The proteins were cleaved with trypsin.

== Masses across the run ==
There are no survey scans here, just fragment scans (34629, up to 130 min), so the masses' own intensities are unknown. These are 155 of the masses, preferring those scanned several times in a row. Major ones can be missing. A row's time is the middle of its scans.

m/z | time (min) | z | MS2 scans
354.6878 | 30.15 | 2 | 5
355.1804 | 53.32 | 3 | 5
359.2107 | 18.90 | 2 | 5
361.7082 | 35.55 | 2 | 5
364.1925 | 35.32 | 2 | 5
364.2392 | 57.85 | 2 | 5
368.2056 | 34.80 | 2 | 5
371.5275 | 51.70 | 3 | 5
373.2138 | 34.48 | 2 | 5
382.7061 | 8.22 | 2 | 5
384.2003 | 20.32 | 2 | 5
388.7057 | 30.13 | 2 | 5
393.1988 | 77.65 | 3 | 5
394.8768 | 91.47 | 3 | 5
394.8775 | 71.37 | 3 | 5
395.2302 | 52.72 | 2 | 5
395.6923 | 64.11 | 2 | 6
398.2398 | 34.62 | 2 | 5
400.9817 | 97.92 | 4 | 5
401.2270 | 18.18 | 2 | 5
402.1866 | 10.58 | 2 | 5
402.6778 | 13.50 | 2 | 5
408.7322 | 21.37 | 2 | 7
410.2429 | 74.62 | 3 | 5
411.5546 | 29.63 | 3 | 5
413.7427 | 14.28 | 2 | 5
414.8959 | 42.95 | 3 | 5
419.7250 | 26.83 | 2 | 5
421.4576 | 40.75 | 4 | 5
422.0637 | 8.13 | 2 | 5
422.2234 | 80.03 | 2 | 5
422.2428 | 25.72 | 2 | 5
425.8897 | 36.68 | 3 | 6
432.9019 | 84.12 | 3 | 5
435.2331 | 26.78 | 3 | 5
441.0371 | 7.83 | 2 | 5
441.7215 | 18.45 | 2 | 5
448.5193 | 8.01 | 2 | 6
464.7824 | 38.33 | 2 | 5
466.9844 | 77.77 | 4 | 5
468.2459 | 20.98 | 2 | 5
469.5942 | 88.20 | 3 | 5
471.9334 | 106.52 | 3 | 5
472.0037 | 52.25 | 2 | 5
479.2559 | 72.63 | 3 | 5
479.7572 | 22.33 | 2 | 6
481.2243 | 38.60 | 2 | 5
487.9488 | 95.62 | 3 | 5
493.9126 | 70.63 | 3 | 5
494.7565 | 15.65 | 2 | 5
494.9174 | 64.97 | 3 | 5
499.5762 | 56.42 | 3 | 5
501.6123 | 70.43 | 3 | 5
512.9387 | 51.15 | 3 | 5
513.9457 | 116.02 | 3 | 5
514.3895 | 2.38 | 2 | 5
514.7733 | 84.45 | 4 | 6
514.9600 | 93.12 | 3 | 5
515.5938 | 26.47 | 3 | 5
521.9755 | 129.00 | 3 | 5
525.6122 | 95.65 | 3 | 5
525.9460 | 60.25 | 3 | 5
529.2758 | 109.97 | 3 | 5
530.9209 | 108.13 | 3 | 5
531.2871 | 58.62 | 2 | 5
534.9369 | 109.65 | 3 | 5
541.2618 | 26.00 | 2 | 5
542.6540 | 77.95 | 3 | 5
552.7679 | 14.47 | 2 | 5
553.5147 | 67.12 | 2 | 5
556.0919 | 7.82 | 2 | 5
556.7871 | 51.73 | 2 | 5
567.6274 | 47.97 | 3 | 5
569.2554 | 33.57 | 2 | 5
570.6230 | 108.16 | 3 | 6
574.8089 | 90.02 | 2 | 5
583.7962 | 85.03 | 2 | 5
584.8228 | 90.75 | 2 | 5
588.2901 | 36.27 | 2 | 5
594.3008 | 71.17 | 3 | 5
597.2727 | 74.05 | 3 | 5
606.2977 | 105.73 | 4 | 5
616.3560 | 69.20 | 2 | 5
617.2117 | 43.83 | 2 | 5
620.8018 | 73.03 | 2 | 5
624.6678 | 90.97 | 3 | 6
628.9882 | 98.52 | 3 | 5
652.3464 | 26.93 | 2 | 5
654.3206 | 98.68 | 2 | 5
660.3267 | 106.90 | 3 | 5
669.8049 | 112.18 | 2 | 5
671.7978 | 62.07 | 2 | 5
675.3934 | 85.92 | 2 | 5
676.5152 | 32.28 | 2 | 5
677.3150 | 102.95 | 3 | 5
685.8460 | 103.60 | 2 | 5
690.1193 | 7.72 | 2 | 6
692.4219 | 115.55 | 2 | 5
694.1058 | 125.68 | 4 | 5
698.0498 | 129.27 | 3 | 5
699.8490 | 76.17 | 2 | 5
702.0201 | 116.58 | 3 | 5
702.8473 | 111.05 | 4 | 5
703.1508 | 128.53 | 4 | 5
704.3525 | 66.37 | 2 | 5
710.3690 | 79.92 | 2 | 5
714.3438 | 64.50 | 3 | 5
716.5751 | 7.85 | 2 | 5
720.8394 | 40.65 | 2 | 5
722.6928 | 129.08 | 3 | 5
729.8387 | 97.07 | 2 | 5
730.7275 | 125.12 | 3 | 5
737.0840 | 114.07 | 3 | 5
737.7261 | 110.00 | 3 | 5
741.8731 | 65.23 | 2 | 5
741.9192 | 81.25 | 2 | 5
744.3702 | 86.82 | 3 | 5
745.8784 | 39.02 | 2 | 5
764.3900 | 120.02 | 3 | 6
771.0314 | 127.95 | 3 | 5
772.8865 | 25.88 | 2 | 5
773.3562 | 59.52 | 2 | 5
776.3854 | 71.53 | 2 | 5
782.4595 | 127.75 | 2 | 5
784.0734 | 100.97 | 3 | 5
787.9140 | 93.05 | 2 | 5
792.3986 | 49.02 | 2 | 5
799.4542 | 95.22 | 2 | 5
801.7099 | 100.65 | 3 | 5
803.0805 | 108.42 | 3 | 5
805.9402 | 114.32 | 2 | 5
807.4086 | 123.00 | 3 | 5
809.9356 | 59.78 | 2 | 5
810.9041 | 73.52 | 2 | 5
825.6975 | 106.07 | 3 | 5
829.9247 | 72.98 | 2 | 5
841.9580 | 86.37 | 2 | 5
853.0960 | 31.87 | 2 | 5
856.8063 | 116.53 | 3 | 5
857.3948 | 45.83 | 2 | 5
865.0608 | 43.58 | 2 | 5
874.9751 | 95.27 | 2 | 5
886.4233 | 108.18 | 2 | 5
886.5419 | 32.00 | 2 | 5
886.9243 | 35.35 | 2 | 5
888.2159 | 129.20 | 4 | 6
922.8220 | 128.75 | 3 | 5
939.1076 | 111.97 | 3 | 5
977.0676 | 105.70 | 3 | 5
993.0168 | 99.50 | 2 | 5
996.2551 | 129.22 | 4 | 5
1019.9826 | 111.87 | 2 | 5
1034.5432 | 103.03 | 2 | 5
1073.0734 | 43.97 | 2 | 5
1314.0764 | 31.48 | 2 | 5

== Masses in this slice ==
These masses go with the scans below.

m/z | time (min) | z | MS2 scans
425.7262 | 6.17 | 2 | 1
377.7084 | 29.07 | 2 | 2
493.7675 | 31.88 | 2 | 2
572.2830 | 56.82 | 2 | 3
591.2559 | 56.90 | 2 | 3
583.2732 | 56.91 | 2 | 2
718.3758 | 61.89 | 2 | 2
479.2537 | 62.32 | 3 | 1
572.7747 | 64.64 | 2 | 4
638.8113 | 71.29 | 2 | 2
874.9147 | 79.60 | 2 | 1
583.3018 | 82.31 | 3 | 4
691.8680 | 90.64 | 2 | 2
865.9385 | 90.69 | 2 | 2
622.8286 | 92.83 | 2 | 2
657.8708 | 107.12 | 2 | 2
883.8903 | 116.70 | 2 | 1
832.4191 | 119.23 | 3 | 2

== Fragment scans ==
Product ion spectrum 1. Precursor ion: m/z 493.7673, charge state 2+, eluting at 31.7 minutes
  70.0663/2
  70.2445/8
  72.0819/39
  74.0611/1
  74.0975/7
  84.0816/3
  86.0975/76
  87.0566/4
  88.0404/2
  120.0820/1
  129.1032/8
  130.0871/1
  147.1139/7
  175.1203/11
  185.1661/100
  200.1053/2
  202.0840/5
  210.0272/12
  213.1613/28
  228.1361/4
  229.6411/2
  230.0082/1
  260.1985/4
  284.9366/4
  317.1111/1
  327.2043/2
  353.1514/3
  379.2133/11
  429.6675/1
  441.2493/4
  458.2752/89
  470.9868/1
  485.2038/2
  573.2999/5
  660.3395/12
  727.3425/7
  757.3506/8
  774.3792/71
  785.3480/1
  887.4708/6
Fragment annotation: 175.1203 -> y1, 458.2752 -> y4, 229.6411 -> y4 2+, 573.2999 -> y5, 660.3395 -> y6, 774.3792 -> y7, 887.4708 -> y8, 213.1613 -> b2, 327.2043 -> b3, 441.2493 -> y4-NH3, 757.3506 -> y7-NH3, 185.1661 -> a2, 202.0840 -> NS internal, 228.1361 -> IN internal, 317.1111 -> NSD internal, 70.0663 -> Imm-P, 72.0819 -> Imm-V, 86.0975 -> Imm-L/I, 87.0566 -> Imm-N, 88.0404 -> Imm-D
Top hit: VINSDPSVR, 99%

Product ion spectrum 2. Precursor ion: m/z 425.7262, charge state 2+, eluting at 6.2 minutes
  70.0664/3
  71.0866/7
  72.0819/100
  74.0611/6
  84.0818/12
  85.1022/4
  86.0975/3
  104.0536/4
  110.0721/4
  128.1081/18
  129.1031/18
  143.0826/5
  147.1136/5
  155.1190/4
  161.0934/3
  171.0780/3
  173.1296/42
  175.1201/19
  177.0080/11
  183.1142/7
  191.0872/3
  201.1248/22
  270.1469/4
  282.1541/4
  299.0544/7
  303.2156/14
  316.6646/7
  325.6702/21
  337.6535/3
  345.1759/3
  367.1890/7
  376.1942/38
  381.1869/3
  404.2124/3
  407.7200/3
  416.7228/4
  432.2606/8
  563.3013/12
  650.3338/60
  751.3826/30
Fragment annotation: 175.1201 -> y1, 303.2156 -> y2, 432.2606 -> y3, 563.3013 -> y4, 282.1541 -> y4 2+, 650.3338 -> y5, 325.6702 -> y5 2+, 751.3826 -> y6, 376.1942 -> y6 2+, 201.1248 -> b2, 316.6646 -> y5-H2O 2+, 367.1890 -> y6-H2O 2+, 183.1142 -> b2-H2O, 270.1469 -> b3-H2O, 173.1296 -> a2, 416.7228 -> prec-H2O 2+, 72.0819 -> Imm-V, 74.0611 -> Imm-T, 84.0818 -> Imm-K-NH3, 104.0536 -> Imm-M
Top hit: VTSMEKR, 99%

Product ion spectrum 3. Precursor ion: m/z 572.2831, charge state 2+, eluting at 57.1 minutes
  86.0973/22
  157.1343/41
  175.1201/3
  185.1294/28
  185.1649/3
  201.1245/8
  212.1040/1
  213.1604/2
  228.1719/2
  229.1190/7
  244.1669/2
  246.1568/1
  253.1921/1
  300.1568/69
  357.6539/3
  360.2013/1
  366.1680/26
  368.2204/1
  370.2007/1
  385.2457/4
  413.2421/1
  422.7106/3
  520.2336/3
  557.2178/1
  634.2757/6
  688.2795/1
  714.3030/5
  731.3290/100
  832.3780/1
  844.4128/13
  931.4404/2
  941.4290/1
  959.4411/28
Fragment annotation: 175.1201 -> y1, 246.1568 -> y2, 360.2013 -> y3, 520.2336 -> y4, 634.2757 -> y5, 731.3290 -> y6, 366.1680 -> y6 2+, 844.4128 -> y7, 422.7106 -> y7 2+, 959.4411 -> y8, 185.1294 -> b2, 300.1568 -> b3, 413.2421 -> b4, 714.3030 -> y6-NH3, 357.6539 -> y6-NH3 2+, 941.4290 -> y8-H2O, 157.1343 -> a2, 385.2457 -> a4, 201.1245 -> LD-CO internal, 212.1040 -> PN internal, 229.1190 -> LD internal, 557.2178 -> PNC(cam)NA internal, 86.0973 -> Imm-L/I
Top hit: ALDLPNC(cam)NAR, 99%

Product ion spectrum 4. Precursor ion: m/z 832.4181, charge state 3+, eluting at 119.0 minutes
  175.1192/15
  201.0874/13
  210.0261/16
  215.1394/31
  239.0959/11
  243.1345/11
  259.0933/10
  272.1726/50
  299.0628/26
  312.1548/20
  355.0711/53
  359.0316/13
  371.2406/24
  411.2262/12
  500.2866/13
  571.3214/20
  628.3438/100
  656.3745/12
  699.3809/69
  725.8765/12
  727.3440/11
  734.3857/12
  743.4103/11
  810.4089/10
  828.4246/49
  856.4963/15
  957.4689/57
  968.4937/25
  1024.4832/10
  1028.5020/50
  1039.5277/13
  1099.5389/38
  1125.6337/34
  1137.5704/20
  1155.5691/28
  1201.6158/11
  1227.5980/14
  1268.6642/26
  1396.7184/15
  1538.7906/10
Fragment annotation: 175.1192 -> y1, 272.1726 -> y2, 371.2406 -> y3, 500.2866 -> y4, 571.3214 -> y5, 628.3438 -> y6, 699.3809 -> y7, 828.4246 -> y8, 957.4689 -> y9, 1028.5020 -> y10, 1099.5389 -> y11, 1227.5980 -> y12, 243.1345 -> b2, 1155.5691 -> b10, 1268.6642 -> b11, 1396.7184 -> b12, 734.3857 -> b13 2+, 1538.7906 -> b14, 810.4089 -> y8-H2O, 312.1548 -> b3-H2O, 411.2262 -> b4-H2O, 1024.4832 -> b9-H2O, 1137.5704 -> b10-H2O, 725.8765 -> b13-NH3 2+, 215.1394 -> a2, 201.0874 -> AE internal, 259.0933 -> EE internal, 727.3440 -> PDHYTL internal
Top hit: EISVPDHYTLLQAAEEAGAEVPR, 99%

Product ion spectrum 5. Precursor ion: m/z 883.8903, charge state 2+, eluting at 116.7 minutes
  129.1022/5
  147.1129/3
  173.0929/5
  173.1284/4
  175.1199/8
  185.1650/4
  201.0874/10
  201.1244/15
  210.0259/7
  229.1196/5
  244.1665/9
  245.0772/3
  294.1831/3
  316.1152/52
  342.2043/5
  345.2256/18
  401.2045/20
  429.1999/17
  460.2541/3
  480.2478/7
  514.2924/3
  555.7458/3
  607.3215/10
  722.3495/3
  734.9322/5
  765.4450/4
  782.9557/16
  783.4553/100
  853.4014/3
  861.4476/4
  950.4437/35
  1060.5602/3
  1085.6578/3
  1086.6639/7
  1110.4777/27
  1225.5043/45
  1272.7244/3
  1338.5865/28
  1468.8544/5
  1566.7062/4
Fragment annotation: 175.1199 -> y1, 345.2256 -> y3, 460.2541 -> y4, 607.3215 -> y5, 722.3495 -> y6, 950.4437 -> y8, 1110.4777 -> y9, 555.7458 -> y9 2+, 1225.5043 -> y10, 1338.5865 -> y11, 1566.7062 -> y13, 201.0874 -> b2, 316.1152 -> b3, 429.1999 -> b4, 173.0929 -> a2, 401.2045 -> a4, 201.1244 -> DI-CO internal, 229.1196 -> DI internal, 245.0772 -> ED internal, 342.2043 -> DII internal
Top hit: AEDIIDC(cam)PMDFDGLR, 99%

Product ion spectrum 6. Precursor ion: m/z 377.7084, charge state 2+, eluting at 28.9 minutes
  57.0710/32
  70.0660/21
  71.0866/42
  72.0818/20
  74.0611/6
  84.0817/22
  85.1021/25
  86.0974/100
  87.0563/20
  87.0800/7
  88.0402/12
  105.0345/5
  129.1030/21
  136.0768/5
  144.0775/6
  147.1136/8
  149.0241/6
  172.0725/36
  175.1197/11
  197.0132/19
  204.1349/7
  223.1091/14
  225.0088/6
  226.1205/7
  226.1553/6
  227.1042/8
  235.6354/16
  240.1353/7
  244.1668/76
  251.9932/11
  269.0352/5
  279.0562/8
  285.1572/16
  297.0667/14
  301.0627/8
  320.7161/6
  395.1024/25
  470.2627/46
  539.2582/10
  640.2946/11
Fragment annotation: 147.1136 -> y1, 244.1668 -> y2, 470.2627 -> y4, 235.6354 -> y4 2+, 172.0725 -> b2, 285.1572 -> b3, 129.1030 -> y1-H2O, 226.1553 -> y2-H2O, 87.0563 -> a1, 144.0775 -> a2, 227.1042 -> PE internal, 70.0660 -> Imm-P, 84.0817 -> Imm-K-NH3, 86.0974 -> Imm-L/I
Top hit: NGLPEPK, 85%

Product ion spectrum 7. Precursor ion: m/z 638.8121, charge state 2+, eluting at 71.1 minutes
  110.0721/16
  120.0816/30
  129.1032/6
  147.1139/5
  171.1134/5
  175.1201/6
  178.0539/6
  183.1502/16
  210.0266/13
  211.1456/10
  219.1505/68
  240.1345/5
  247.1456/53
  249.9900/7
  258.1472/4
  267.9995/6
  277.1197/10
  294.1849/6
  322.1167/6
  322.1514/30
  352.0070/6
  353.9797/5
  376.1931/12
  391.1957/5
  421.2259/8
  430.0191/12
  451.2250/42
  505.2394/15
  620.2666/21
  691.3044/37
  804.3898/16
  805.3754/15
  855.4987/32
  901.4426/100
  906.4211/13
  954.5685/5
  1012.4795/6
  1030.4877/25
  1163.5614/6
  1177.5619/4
Fragment annotation: 175.1201 -> y1, 505.2394 -> y4, 620.2666 -> y5, 691.3044 -> y6, 804.3898 -> y7, 451.2250 -> y8 2+, 1030.4877 -> y9, 1177.5619 -> y10, 247.1456 -> b2, 376.1931 -> b3, 901.4426 -> b8, 1012.4795 -> y9-H2O, 219.1505 -> a2, 183.1502 -> PL-CO internal, 211.1456 -> PL internal, 277.1197 -> FE internal, 120.0816 -> Imm-F
Top hit: VFEPLADESNR, 75%; alternatively VFEPIADESNR, 20%
Another precursor seems to contribute: IGSLTGELDSER, 2+, precursor 638.82. Ions: 171.1134 -> b2, 258.1472 -> b3, 391.1957 -> y3, 805.3754 -> y7, 906.4211 -> y8, 1163.5614 -> y11

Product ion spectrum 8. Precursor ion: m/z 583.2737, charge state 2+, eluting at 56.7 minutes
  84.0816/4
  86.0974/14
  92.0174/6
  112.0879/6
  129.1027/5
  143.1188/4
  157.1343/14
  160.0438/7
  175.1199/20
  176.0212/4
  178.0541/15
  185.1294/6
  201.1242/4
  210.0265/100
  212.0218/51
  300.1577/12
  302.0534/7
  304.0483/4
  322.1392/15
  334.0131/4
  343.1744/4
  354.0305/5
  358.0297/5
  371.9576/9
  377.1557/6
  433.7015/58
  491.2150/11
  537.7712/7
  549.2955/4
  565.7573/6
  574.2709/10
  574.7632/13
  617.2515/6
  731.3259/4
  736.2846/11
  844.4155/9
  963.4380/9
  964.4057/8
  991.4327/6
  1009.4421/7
Fragment annotation: 175.1199 -> y1, 731.3259 -> y6, 844.4155 -> y7, 491.2150 -> y8 2+, 185.1294 -> b2, 322.1392 -> b3, 991.4327 -> b9, 343.1744 -> y3-NH3, 617.2515 -> y5-NH3, 964.4057 -> y8-NH3, 157.1343 -> a2, 963.4380 -> a9, 574.2709 -> prec-H2O 2+, 574.7632 -> prec-NH3 2+, 86.0974 -> Imm-L/I, 112.0879 -> Imm-R-NH3
Top hit: ALDLPNC(cam)NAR and a sodium ion in place of a proton (+21.982 Da), position not fixed by the fragments, 40%

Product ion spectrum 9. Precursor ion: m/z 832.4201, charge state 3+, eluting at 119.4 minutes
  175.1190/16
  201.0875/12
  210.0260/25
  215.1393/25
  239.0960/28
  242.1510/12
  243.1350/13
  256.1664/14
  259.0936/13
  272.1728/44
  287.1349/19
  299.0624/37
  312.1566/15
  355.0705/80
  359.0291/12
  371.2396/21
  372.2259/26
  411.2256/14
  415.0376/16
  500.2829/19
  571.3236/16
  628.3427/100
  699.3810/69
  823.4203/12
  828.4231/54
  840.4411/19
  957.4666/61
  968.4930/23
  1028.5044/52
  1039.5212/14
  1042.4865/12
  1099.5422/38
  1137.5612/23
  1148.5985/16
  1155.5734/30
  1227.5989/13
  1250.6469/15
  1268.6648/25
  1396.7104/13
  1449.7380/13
Same precursor as scan 4 and at about the same time. The peaks in common include scan 4's y5, y6, y7, y8, y9, y10, y11 and y12.
Fragment annotation: 175.1190 -> y1, 272.1728 -> y2, 371.2396 -> y3, 500.2829 -> y4, 571.3236 -> y5, 628.3427 -> y6, 699.3810 -> y7, 828.4231 -> y8, 957.4666 -> y9, 1028.5044 -> y10, 1099.5422 -> y11, 1227.5989 -> y12, 243.1350 -> b2, 1042.4865 -> b9, 1155.5734 -> b10, 1268.6648 -> b11, 1396.7104 -> b12, 312.1566 -> b3-H2O, 411.2256 -> b4-H2O, 1137.5612 -> b10-H2O, 1250.6469 -> b11-H2O, 1449.7380 -> b13-H2O, 215.1393 -> a2, 201.0875 -> AE internal, 242.1510 -> LQ internal, 259.0936 -> EE internal
Top hit: EISVPDHYTLLQAAEEAGAEVPR, 99%

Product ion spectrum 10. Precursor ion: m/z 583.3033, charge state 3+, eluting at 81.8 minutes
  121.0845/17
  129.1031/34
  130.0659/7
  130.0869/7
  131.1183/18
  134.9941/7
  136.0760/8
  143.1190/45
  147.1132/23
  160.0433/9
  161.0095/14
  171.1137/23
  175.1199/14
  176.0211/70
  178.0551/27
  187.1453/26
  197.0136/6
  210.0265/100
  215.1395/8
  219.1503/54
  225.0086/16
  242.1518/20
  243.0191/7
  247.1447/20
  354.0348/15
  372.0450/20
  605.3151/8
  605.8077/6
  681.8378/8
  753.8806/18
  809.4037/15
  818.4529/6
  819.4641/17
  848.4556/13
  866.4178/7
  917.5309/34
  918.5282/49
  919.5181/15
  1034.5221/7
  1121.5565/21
Fragment annotation: 147.1132 -> y1, 848.4556 -> y7, 1034.5221 -> y9, 1121.5565 -> y10, 753.8806 -> y15 2+, 242.1518 -> b2, 129.1031 -> y1-H2O, 130.0869 -> y1-NH3, 809.4037 -> y16-NH3 2+
Top hit: IQASGGLSDADIDKMVK, 90%

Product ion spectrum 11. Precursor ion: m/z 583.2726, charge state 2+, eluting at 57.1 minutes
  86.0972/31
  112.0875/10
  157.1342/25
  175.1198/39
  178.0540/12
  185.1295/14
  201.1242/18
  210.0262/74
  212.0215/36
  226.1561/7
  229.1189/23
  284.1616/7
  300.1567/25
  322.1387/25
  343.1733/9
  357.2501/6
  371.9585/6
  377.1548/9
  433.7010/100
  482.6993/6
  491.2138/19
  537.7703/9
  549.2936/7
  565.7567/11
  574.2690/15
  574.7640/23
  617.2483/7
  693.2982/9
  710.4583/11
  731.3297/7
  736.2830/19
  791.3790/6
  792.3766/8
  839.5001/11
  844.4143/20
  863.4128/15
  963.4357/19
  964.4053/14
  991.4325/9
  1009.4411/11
Fragment annotation: 175.1198 -> y1, 731.3297 -> y6, 844.4143 -> y7, 491.2138 -> y8 2+, 185.1295 -> b2, 322.1387 -> b3, 991.4325 -> b9, 343.1733 -> y3-NH3, 617.2483 -> y5-NH3, 964.4053 -> y8-NH3, 482.6993 -> y8-NH3 2+, 157.1342 -> a2, 963.4357 -> a9, 574.2690 -> prec-H2O 2+, 574.7640 -> prec-NH3 2+, 86.0972 -> Imm-L/I, 112.0875 -> Imm-R-NH3
Top hit: ALDLPNC(cam)NAR with a sodium ion in place of a proton (+21.982 Da) (unlocalised), 40%

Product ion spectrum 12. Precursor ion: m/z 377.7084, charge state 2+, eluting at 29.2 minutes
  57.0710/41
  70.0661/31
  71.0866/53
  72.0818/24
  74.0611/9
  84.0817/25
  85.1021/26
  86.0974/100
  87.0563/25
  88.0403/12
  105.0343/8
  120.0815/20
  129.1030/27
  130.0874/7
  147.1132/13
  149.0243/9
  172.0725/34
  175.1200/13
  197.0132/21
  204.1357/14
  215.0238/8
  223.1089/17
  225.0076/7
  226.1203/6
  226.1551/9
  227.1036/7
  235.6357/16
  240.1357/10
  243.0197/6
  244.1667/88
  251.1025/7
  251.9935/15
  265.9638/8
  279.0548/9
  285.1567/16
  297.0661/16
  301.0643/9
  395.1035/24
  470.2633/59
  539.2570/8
Same precursor as scan 6 and at about the same time. Recurring here: scan 6's b2, b3, y1, y2, y4 and y4 2+.
Fragment annotation: 147.1132 -> y1, 244.1667 -> y2, 470.2633 -> y4, 235.6357 -> y4 2+, 172.0725 -> b2, 285.1567 -> b3, 129.1030 -> y1-H2O, 130.0874 -> y1-NH3, 226.1551 -> y2-H2O, 87.0563 -> a1, 227.1036 -> PE internal, 70.0661 -> Imm-P, 84.0817 -> Imm-K-NH3, 86.0974 -> Imm-L/I
Top hit: NGLPEPK, 95%

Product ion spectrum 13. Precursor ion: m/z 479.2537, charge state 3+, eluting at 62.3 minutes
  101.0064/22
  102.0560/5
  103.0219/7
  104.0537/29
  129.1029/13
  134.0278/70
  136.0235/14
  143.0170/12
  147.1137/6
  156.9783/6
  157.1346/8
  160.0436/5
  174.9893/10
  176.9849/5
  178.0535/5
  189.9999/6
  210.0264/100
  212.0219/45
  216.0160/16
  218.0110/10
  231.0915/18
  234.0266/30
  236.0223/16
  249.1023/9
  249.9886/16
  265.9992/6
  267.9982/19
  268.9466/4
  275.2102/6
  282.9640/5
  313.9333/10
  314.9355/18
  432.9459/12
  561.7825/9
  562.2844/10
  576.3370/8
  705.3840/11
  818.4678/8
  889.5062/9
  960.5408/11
Fragment annotation: 147.1137 -> y1, 275.2102 -> y2, 576.3370 -> y5, 705.3840 -> y6, 818.4678 -> y7, 889.5062 -> y8, 960.5408 -> y9, 129.1029 -> y1-H2O, 102.0560 -> Imm-E, 104.0537 -> Imm-M
Top hit: MGTSVAALETAEKK, 90%

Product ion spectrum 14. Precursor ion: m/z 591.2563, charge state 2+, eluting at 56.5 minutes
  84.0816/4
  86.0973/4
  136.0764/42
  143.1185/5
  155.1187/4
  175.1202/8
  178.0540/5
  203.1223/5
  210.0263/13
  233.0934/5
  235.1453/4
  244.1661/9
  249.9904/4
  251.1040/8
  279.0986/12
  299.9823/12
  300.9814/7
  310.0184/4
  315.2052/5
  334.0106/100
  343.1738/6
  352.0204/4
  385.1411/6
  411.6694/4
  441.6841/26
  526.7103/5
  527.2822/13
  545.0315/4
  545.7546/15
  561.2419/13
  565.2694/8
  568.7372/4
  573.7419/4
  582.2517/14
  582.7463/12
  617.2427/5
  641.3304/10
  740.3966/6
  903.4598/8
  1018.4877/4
Fragment annotation: no assignments
Top hit: not identified

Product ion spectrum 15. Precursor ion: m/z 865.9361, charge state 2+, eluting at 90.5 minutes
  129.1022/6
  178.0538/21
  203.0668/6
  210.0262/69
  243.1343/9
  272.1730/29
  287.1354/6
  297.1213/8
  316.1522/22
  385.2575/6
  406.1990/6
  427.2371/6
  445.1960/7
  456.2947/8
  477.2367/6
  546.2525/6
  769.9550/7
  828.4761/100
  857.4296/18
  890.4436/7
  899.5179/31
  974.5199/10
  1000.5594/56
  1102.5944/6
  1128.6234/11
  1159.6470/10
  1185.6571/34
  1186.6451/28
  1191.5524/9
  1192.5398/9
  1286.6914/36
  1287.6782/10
Fragment annotation: 272.1730 -> y2, 385.2575 -> y3, 456.2947 -> y4, 828.4761 -> y7, 899.5179 -> y8, 1000.5594 -> y9, 1128.6234 -> y10, 1286.6914 -> y12, 203.0668 -> b2, 316.1522 -> b3, 445.1960 -> b4, 857.4296 -> prec-NH3 2+, 243.1343 -> LE internal, 287.1354 -> TGQ internal
Top hit: SDLETGQTAPQFALPR, 99%

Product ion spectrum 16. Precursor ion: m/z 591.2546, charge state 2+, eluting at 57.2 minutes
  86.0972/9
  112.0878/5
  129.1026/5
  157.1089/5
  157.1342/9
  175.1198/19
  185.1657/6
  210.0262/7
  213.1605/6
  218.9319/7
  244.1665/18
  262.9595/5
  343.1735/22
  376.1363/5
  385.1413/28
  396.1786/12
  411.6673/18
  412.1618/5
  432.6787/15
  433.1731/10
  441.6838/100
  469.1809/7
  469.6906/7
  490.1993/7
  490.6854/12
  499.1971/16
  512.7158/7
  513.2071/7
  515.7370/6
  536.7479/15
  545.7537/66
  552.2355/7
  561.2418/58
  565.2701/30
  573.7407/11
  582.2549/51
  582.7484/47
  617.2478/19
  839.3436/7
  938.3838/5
Fragment annotation: no assignments
Top hit: no confident match

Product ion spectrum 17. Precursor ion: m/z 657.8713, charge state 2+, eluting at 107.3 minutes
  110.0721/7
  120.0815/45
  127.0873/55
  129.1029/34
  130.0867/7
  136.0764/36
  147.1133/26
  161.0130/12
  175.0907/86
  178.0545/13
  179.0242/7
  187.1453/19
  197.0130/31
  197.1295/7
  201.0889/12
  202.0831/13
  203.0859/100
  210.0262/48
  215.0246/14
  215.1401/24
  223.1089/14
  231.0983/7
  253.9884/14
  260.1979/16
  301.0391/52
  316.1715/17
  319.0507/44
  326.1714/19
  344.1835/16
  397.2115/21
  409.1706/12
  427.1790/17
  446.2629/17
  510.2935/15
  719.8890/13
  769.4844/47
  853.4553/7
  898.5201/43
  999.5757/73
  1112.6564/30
Fragment annotation: 147.1133 -> y1, 260.1979 -> y2, 446.2629 -> y4, 769.4844 -> y7, 898.5201 -> y8, 999.5757 -> y9, 1112.6564 -> y10, 203.0859 -> b2, 316.1715 -> b3, 129.1029 -> y1-H2O, 130.0867 -> y1-NH3, 175.0907 -> a2, 187.1453 -> LT-CO internal, 197.1295 -> LT-H2O internal, 215.1401 -> LT internal, 231.0983 -> TE internal, 326.1714 -> LTE-H2O internal, 344.1835 -> LTE internal, 397.2115 -> PLGE internal, 510.2935 -> PLGEL internal
Top hit: AMLTELPLGELK, 99%

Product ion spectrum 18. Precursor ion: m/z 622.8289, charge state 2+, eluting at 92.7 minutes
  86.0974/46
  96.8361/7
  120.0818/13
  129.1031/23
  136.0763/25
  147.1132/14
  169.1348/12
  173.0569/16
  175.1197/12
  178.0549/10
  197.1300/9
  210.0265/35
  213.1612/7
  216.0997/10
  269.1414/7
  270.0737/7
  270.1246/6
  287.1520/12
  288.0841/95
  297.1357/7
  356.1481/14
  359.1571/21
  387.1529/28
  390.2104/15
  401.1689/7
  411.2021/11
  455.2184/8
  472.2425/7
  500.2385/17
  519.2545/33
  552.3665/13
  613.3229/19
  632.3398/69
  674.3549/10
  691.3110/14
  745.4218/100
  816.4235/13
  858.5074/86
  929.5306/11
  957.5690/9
Fragment annotation: 175.1197 -> y1, 390.2104 -> y3, 519.2545 -> y4, 632.3398 -> y5, 745.4218 -> y6, 858.5074 -> y7, 957.5690 -> y8, 173.0569 -> b2, 288.0841 -> b3, 387.1529 -> b4, 500.2385 -> b5, 613.3229 -> b6, 270.0737 -> b3-H2O, 359.1571 -> a4, 472.2425 -> a5, 213.1612 -> VL internal, 216.0997 -> NT internal, 86.0974 -> Imm-L/I
Top hit: DGDVLLLENTR, 99%

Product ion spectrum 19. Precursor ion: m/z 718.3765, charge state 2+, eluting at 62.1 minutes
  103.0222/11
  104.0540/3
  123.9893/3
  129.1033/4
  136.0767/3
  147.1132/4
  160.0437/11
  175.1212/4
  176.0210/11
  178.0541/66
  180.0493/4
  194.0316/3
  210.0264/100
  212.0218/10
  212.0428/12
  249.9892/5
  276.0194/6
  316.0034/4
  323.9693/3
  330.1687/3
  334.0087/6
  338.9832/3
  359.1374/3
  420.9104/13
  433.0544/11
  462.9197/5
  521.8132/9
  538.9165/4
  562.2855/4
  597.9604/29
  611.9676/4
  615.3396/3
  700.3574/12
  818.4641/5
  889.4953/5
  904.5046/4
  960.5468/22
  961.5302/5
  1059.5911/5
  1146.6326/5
Same neutral mass as scan 13, in a different charge state and at about the same time. Shared peaks include that scan's y1, y7, y8 and y9.
Fragment annotation: 147.1132 -> y1, 818.4641 -> y7, 889.4953 -> y8, 960.5468 -> y9, 1059.5911 -> y10, 1146.6326 -> y11, 129.1033 -> y1-H2O, 615.3396 -> y12-H2O 2+, 359.1374 -> b4-H2O, 104.0540 -> Imm-M
Top hit: MGTSVAALETAEKK, 90%

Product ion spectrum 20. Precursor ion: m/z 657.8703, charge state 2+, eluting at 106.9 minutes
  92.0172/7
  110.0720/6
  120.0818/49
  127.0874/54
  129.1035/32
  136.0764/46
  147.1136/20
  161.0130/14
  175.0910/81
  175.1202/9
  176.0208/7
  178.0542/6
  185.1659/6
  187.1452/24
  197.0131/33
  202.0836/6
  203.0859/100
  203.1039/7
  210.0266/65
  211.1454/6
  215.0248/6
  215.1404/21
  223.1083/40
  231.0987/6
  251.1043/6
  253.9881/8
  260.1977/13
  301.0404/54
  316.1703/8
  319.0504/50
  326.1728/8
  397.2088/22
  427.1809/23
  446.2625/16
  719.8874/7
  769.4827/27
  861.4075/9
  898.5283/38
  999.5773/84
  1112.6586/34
Same precursor as scan 17 and at about the same time. Shared peaks include that scan's b3, y1, y2, y4, y7, y8, y9 and y10.
Fragment annotation: 147.1136 -> y1, 260.1977 -> y2, 446.2625 -> y4, 769.4827 -> y7, 898.5283 -> y8, 999.5773 -> y9, 1112.6586 -> y10, 203.0859 -> b2, 316.1703 -> b3, 129.1035 -> y1-H2O, 175.0910 -> a2, 397.2088 -> PLGE internal
Top hit: AMLTELPLGELK, 99%

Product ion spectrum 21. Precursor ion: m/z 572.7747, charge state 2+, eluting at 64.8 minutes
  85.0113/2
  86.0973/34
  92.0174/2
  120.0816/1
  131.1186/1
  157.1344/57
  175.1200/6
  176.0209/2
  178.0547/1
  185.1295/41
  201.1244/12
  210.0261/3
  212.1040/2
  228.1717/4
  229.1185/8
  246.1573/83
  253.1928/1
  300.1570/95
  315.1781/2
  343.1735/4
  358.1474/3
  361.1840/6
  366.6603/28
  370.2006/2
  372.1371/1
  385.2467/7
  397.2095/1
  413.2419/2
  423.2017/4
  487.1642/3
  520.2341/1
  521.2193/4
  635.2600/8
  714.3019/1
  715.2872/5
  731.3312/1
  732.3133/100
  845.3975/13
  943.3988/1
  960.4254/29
Compared with scan 3, this peptide measures about 0.98 Da heavier. The peaks in common include that scan's b2, b3, b4, y1 and y2. Moved by the same mass, divided by the ion's charge: scan 3's y3 to 361.1840, y4 to 521.2193, y5 to 635.2600, y6 to 732.3133, y6 2+ to 366.6603.
Fragment annotation: 175.1200 -> y1, 246.1573 -> y2, 361.1840 -> y3, 521.2193 -> y4, 635.2600 -> y5, 732.3133 -> y6, 366.6603 -> y6 2+, 845.3975 -> y7, 423.2017 -> y7 2+, 960.4254 -> y8, 185.1295 -> b2, 300.1570 -> b3, 413.2419 -> b4, 343.1735 -> y3-H2O, 715.2872 -> y6-NH3, 358.1474 -> y6-NH3 2+, 943.3988 -> y8-NH3, 157.1344 -> a2, 385.2467 -> a4, 201.1244 -> LD-CO internal, 212.1040 -> PN internal, 229.1185 -> LD internal, 372.1371 -> PNC(cam) internal, 487.1642 -> PNC(cam)N(deam) internal, 86.0973 -> Imm-L/I
Top hit: ALDLPNC(cam)N(deam)AR, 99%

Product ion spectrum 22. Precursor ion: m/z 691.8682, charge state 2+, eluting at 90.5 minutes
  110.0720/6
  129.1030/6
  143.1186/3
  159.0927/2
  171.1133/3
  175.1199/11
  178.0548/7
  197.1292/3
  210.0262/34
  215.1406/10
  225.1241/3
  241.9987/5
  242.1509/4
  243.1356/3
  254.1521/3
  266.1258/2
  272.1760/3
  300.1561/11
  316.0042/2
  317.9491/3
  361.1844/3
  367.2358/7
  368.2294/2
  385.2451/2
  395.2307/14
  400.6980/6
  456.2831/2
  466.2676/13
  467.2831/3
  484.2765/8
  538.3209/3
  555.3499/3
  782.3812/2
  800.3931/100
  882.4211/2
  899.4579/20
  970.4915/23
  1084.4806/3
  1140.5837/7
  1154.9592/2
Fragment annotation: 175.1199 -> y1, 361.1844 -> y3, 800.3931 -> y8, 400.6980 -> y8 2+, 899.4579 -> y9, 970.4915 -> y10, 1140.5837 -> y12, 243.1356 -> b2, 300.1561 -> b3, 484.2765 -> b5, 782.3812 -> y8-H2O, 882.4211 -> y9-NH3, 225.1241 -> b2-H2O, 395.2307 -> b4-H2O, 466.2676 -> b5-H2O, 215.1406 -> a2, 456.2831 -> a5, 143.1186 -> LG-CO internal, 171.1133 -> LG internal, 197.1292 -> VP internal, 242.1509 -> GLA internal
Top hit: ELGLAVPAGVDADR, 99%

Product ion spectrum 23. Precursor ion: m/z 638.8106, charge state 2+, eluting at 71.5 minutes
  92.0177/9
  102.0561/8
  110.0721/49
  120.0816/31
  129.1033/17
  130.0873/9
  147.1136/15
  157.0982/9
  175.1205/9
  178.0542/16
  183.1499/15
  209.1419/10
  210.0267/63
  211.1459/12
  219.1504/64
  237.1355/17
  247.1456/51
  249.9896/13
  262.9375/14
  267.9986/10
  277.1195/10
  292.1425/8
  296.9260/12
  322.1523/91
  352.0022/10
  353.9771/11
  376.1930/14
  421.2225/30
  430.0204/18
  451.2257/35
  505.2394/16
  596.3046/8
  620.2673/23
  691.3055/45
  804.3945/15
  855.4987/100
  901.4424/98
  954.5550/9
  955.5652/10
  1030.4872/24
Fragment annotation: 175.1205 -> y1, 505.2394 -> y4, 620.2673 -> y5, 691.3055 -> y6, 804.3945 -> y7, 451.2257 -> y8 2+, 1030.4872 -> y9, 247.1456 -> b2, 376.1930 -> b3, 901.4424 -> b8, 219.1504 -> a2, 183.1499 -> PL-CO internal, 211.1459 -> PL internal, 277.1195 -> FE internal, 102.0561 -> Imm-E, 120.0816 -> Imm-F
Top hit: VFEPLADESNR, 75%; alternatively VFEPIADESNR, 20%

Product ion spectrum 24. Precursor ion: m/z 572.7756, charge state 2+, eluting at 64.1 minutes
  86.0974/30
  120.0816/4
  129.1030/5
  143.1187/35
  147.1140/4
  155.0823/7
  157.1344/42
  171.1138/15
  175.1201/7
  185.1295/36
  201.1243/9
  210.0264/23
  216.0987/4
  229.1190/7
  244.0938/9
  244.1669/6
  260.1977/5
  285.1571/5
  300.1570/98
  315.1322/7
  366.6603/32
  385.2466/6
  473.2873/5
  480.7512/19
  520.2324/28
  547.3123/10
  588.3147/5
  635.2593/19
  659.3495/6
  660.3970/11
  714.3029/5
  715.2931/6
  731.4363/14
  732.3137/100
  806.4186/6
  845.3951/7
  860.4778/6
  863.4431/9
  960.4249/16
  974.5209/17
Same precursor as scan 21. A modification may sit on another residue here, which would move the fragments between the two sites. Shared peaks include scan 21's b2, b3, y1, y5, y6, y6 2+, y7 and y8.
Fragment annotation: 175.1201 -> y1, 520.2324 -> y4, 635.2593 -> y5, 732.3137 -> y6, 366.6603 -> y6 2+, 845.3951 -> y7, 960.4249 -> y8, 185.1295 -> b2, 300.1570 -> b3, 715.2931 -> y6-NH3, 157.1344 -> a2, 201.1243 -> LD-CO internal, 229.1190 -> LD internal, 86.0974 -> Imm-L/I
Top hit: ALDLPN(deam)C(cam)NAR, 98%

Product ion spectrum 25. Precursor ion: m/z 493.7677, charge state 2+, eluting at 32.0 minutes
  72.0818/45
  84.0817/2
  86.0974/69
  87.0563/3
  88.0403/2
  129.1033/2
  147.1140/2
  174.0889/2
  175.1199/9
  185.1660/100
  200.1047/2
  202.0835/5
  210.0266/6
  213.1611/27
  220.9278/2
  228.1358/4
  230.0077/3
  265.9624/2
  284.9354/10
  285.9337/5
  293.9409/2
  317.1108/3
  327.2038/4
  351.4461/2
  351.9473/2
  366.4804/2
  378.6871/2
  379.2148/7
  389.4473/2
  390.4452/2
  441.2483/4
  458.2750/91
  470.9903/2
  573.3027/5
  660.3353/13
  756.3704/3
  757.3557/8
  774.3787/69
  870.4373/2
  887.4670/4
Same precursor as scan 1 and at about the same time. Recurring here: scan 1's b2, b3, y1, y4, y5, y6, y7 and y8.
Fragment annotation: 175.1199 -> y1, 458.2750 -> y4, 573.3027 -> y5, 660.3353 -> y6, 774.3787 -> y7, 887.4670 -> y8, 213.1611 -> b2, 327.2038 -> b3, 441.2483 -> y4-NH3, 756.3704 -> y7-H2O, 757.3557 -> y7-NH3, 378.6871 -> y7-H2O 2+, 870.4373 -> y8-NH3, 185.1660 -> a2, 174.0889 -> NS-CO internal, 202.0835 -> NS internal, 228.1358 -> IN internal, 317.1108 -> NSD internal, 72.0818 -> Imm-V, 86.0974 -> Imm-L/I, 87.0563 -> Imm-N, 88.0403 -> Imm-D
Top hit: VINSDPSVR, 99%

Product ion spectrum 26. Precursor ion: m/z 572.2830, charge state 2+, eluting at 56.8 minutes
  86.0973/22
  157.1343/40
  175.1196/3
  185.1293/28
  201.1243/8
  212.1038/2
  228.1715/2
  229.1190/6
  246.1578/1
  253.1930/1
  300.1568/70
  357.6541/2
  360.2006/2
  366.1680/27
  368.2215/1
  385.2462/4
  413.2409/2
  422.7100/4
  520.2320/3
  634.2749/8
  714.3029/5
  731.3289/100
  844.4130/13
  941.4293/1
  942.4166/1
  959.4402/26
The same precursor as scan 3 and at about the same time. The peaks in common include scan 3's y3, y4, y5, y6, y6 2+, y7, y7 2+ and y8.
Fragment annotation: 175.1196 -> y1, 246.1578 -> y2, 360.2006 -> y3, 520.2320 -> y4, 634.2749 -> y5, 731.3289 -> y6, 366.1680 -> y6 2+, 844.4130 -> y7, 422.7100 -> y7 2+, 959.4402 -> y8, 185.1293 -> b2, 300.1568 -> b3, 413.2409 -> b4, 714.3029 -> y6-NH3, 357.6541 -> y6-NH3 2+, 941.4293 -> y8-H2O, 942.4166 -> y8-NH3, 157.1343 -> a2, 385.2462 -> a4, 201.1243 -> LD-CO internal, 212.1038 -> PN internal, 229.1190 -> LD internal, 86.0973 -> Imm-L/I
Top hit: ALDLPNC(cam)NAR, 99%

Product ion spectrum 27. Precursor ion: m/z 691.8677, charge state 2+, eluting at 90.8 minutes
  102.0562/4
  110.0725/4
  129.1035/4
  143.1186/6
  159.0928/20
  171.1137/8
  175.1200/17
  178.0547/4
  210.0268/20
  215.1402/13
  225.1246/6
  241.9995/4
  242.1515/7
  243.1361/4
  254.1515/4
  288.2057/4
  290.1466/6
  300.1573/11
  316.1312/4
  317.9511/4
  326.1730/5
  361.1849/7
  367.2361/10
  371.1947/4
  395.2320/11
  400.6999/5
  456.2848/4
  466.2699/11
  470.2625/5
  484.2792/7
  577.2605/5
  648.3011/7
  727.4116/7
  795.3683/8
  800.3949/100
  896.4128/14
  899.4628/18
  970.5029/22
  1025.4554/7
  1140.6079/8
The same precursor as scan 22 and at about the same time. The peaks in common include scan 22's b5, y1, y3, y8, y8 2+, y9, y10 and y12.
Fragment annotation: 175.1200 -> y1, 290.1466 -> y2, 361.1849 -> y3, 800.3949 -> y8, 400.6999 -> y8 2+, 899.4628 -> y9, 970.5029 -> y10, 1140.6079 -> y12, 243.1361 -> b2, 300.1573 -> b3, 484.2792 -> b5, 225.1246 -> b2-H2O, 395.2320 -> b4-H2O, 466.2699 -> b5-H2O, 102.0562 -> a1, 215.1402 -> a2, 456.2848 -> a5, 143.1186 -> LG-CO internal, 171.1137 -> LG internal, 242.1515 -> GLA internal
Top hit: ELGLAVPAGVDADR, 99%

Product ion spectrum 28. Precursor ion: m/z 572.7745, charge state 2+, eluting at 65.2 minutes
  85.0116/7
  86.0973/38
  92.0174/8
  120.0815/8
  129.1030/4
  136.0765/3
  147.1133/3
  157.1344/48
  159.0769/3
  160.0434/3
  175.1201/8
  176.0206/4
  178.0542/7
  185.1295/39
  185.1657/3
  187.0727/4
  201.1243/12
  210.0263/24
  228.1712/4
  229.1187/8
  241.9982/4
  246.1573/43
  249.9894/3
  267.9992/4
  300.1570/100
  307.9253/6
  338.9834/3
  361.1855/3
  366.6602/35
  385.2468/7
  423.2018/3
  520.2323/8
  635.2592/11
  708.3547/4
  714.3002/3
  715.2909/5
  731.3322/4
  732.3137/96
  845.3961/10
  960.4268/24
Same precursor as scan 21 and at about the same time. The peaks in common include scan 21's y2, y3, y5, y6, y6 2+, y7, y7 2+ and y8.
Fragment annotation: 175.1201 -> y1, 246.1573 -> y2, 361.1855 -> y3, 635.2592 -> y5, 732.3137 -> y6, 366.6602 -> y6 2+, 845.3961 -> y7, 423.2018 -> y7 2+, 960.4268 -> y8, 185.1295 -> b2, 300.1570 -> b3, 715.2909 -> y6-NH3, 157.1344 -> a2, 159.0769 -> N(deam)A-CO internal, 187.0727 -> N(deam)A internal, 201.1243 -> LD-CO internal, 229.1187 -> LD internal, 86.0973 -> Imm-L/I
Top hit: ALDLPNC(cam)N(deam)AR, 95%

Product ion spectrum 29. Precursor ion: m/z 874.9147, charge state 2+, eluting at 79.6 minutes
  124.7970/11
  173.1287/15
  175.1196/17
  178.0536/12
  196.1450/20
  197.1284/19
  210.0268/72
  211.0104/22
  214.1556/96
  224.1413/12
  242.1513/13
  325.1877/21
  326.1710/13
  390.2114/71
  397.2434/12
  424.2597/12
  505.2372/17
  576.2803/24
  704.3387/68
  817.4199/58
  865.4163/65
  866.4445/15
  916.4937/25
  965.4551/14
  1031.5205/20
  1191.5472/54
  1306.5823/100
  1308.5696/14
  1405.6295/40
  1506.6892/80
Fragment annotation: no assignments
Top hit: no reliable match

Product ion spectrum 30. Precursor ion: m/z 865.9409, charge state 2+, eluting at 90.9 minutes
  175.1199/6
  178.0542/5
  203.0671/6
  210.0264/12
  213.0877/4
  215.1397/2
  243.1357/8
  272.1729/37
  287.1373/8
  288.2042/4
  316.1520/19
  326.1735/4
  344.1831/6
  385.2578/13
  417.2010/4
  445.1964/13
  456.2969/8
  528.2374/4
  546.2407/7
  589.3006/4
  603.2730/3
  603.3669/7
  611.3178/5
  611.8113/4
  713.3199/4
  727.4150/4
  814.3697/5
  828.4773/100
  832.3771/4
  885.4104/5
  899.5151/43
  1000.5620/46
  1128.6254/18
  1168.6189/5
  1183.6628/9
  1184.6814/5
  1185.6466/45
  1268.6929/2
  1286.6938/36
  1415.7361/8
The same precursor as scan 15 and at about the same time. The peaks in common include that scan's y2, y3, y4, y7, y8, y9, y10 and y12.
Fragment annotation: 175.1199 -> y1, 272.1729 -> y2, 385.2578 -> y3, 456.2969 -> y4, 603.3669 -> y5, 828.4773 -> y7, 899.5151 -> y8, 1000.5620 -> y9, 1128.6254 -> y10, 1185.6466 -> y11, 1286.6938 -> y12, 1415.7361 -> y13, 203.0671 -> b2, 316.1520 -> b3, 445.1964 -> b4, 546.2407 -> b5, 603.2730 -> b6, 832.3771 -> b8, 1168.6189 -> y11-NH3, 1268.6929 -> y12-H2O, 528.2374 -> b5-H2O, 713.3199 -> b7-H2O, 814.3697 -> b8-H2O, 885.4104 -> b9-H2O, 417.2010 -> a4, 215.1397 -> LE-CO internal, 243.1357 -> LE internal, 287.1373 -> TGQ internal, 326.1735 -> LET-H2O internal, 344.1831 -> LET internal
Top hit: SDLETGQTAPQFALPR, 99%

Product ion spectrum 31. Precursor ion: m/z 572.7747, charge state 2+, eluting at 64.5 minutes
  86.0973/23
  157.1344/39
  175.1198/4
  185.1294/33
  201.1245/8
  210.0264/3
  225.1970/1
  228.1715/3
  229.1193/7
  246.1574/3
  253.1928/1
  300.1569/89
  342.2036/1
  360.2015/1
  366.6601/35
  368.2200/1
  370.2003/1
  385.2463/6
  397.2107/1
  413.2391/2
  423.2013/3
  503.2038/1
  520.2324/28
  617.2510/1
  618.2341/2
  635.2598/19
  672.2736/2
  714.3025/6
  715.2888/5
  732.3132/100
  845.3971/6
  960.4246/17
The same precursor as scan 21 and at about the same time. A modification may sit on another residue here, which would move the fragments between the two sites. Shared peaks include scan 21's y1, y2, y5, y6, y6 2+, y7, y7 2+ and y8.
Fragment annotation: 175.1198 -> y1, 246.1574 -> y2, 360.2015 -> y3, 520.2324 -> y4, 635.2598 -> y5, 732.3132 -> y6, 366.6601 -> y6 2+, 845.3971 -> y7, 423.2013 -> y7 2+, 960.4246 -> y8, 185.1294 -> b2, 300.1569 -> b3, 413.2391 -> b4, 503.2038 -> y4-NH3, 618.2341 -> y5-NH3, 715.2888 -> y6-NH3, 157.1344 -> a2, 385.2463 -> a4, 201.1245 -> LD-CO internal, 229.1193 -> LD internal, 342.2036 -> LDL internal, 86.0973 -> Imm-L/I
Top hit: ALDLPN(deam)C(cam)NAR, 99%

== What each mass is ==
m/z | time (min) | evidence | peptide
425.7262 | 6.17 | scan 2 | VTSMEKR
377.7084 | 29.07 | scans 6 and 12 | NGLPEPK
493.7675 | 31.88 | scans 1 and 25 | VINSDPSVR
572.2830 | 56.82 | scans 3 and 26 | ALDLPNC(cam)NAR
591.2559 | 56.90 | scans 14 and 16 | unknown
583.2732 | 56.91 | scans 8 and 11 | ALDLPNC(cam)NAR plus a sodium ion in place of a proton (+21.982 Da), site not determined (only a guess)
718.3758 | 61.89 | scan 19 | MGTSVAALETAEKK
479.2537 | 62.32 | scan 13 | MGTSVAALETAEKK
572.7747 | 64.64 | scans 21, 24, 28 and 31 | ALDLPN(deam)C(cam)NAR
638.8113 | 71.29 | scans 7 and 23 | VFEPLADESNR (I or L uncertain)
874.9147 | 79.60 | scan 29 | unknown
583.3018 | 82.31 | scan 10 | IQASGGLSDADIDKMVK
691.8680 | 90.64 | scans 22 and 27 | ELGLAVPAGVDADR
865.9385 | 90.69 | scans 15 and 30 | SDLETGQTAPQFALPR
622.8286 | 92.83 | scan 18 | DGDVLLLENTR
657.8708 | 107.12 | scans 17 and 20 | AMLTELPLGELK
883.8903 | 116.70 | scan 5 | AEDIIDC(cam)PMDFDGLR
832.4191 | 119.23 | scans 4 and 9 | EISVPDHYTLLQAAEEAGAEVPR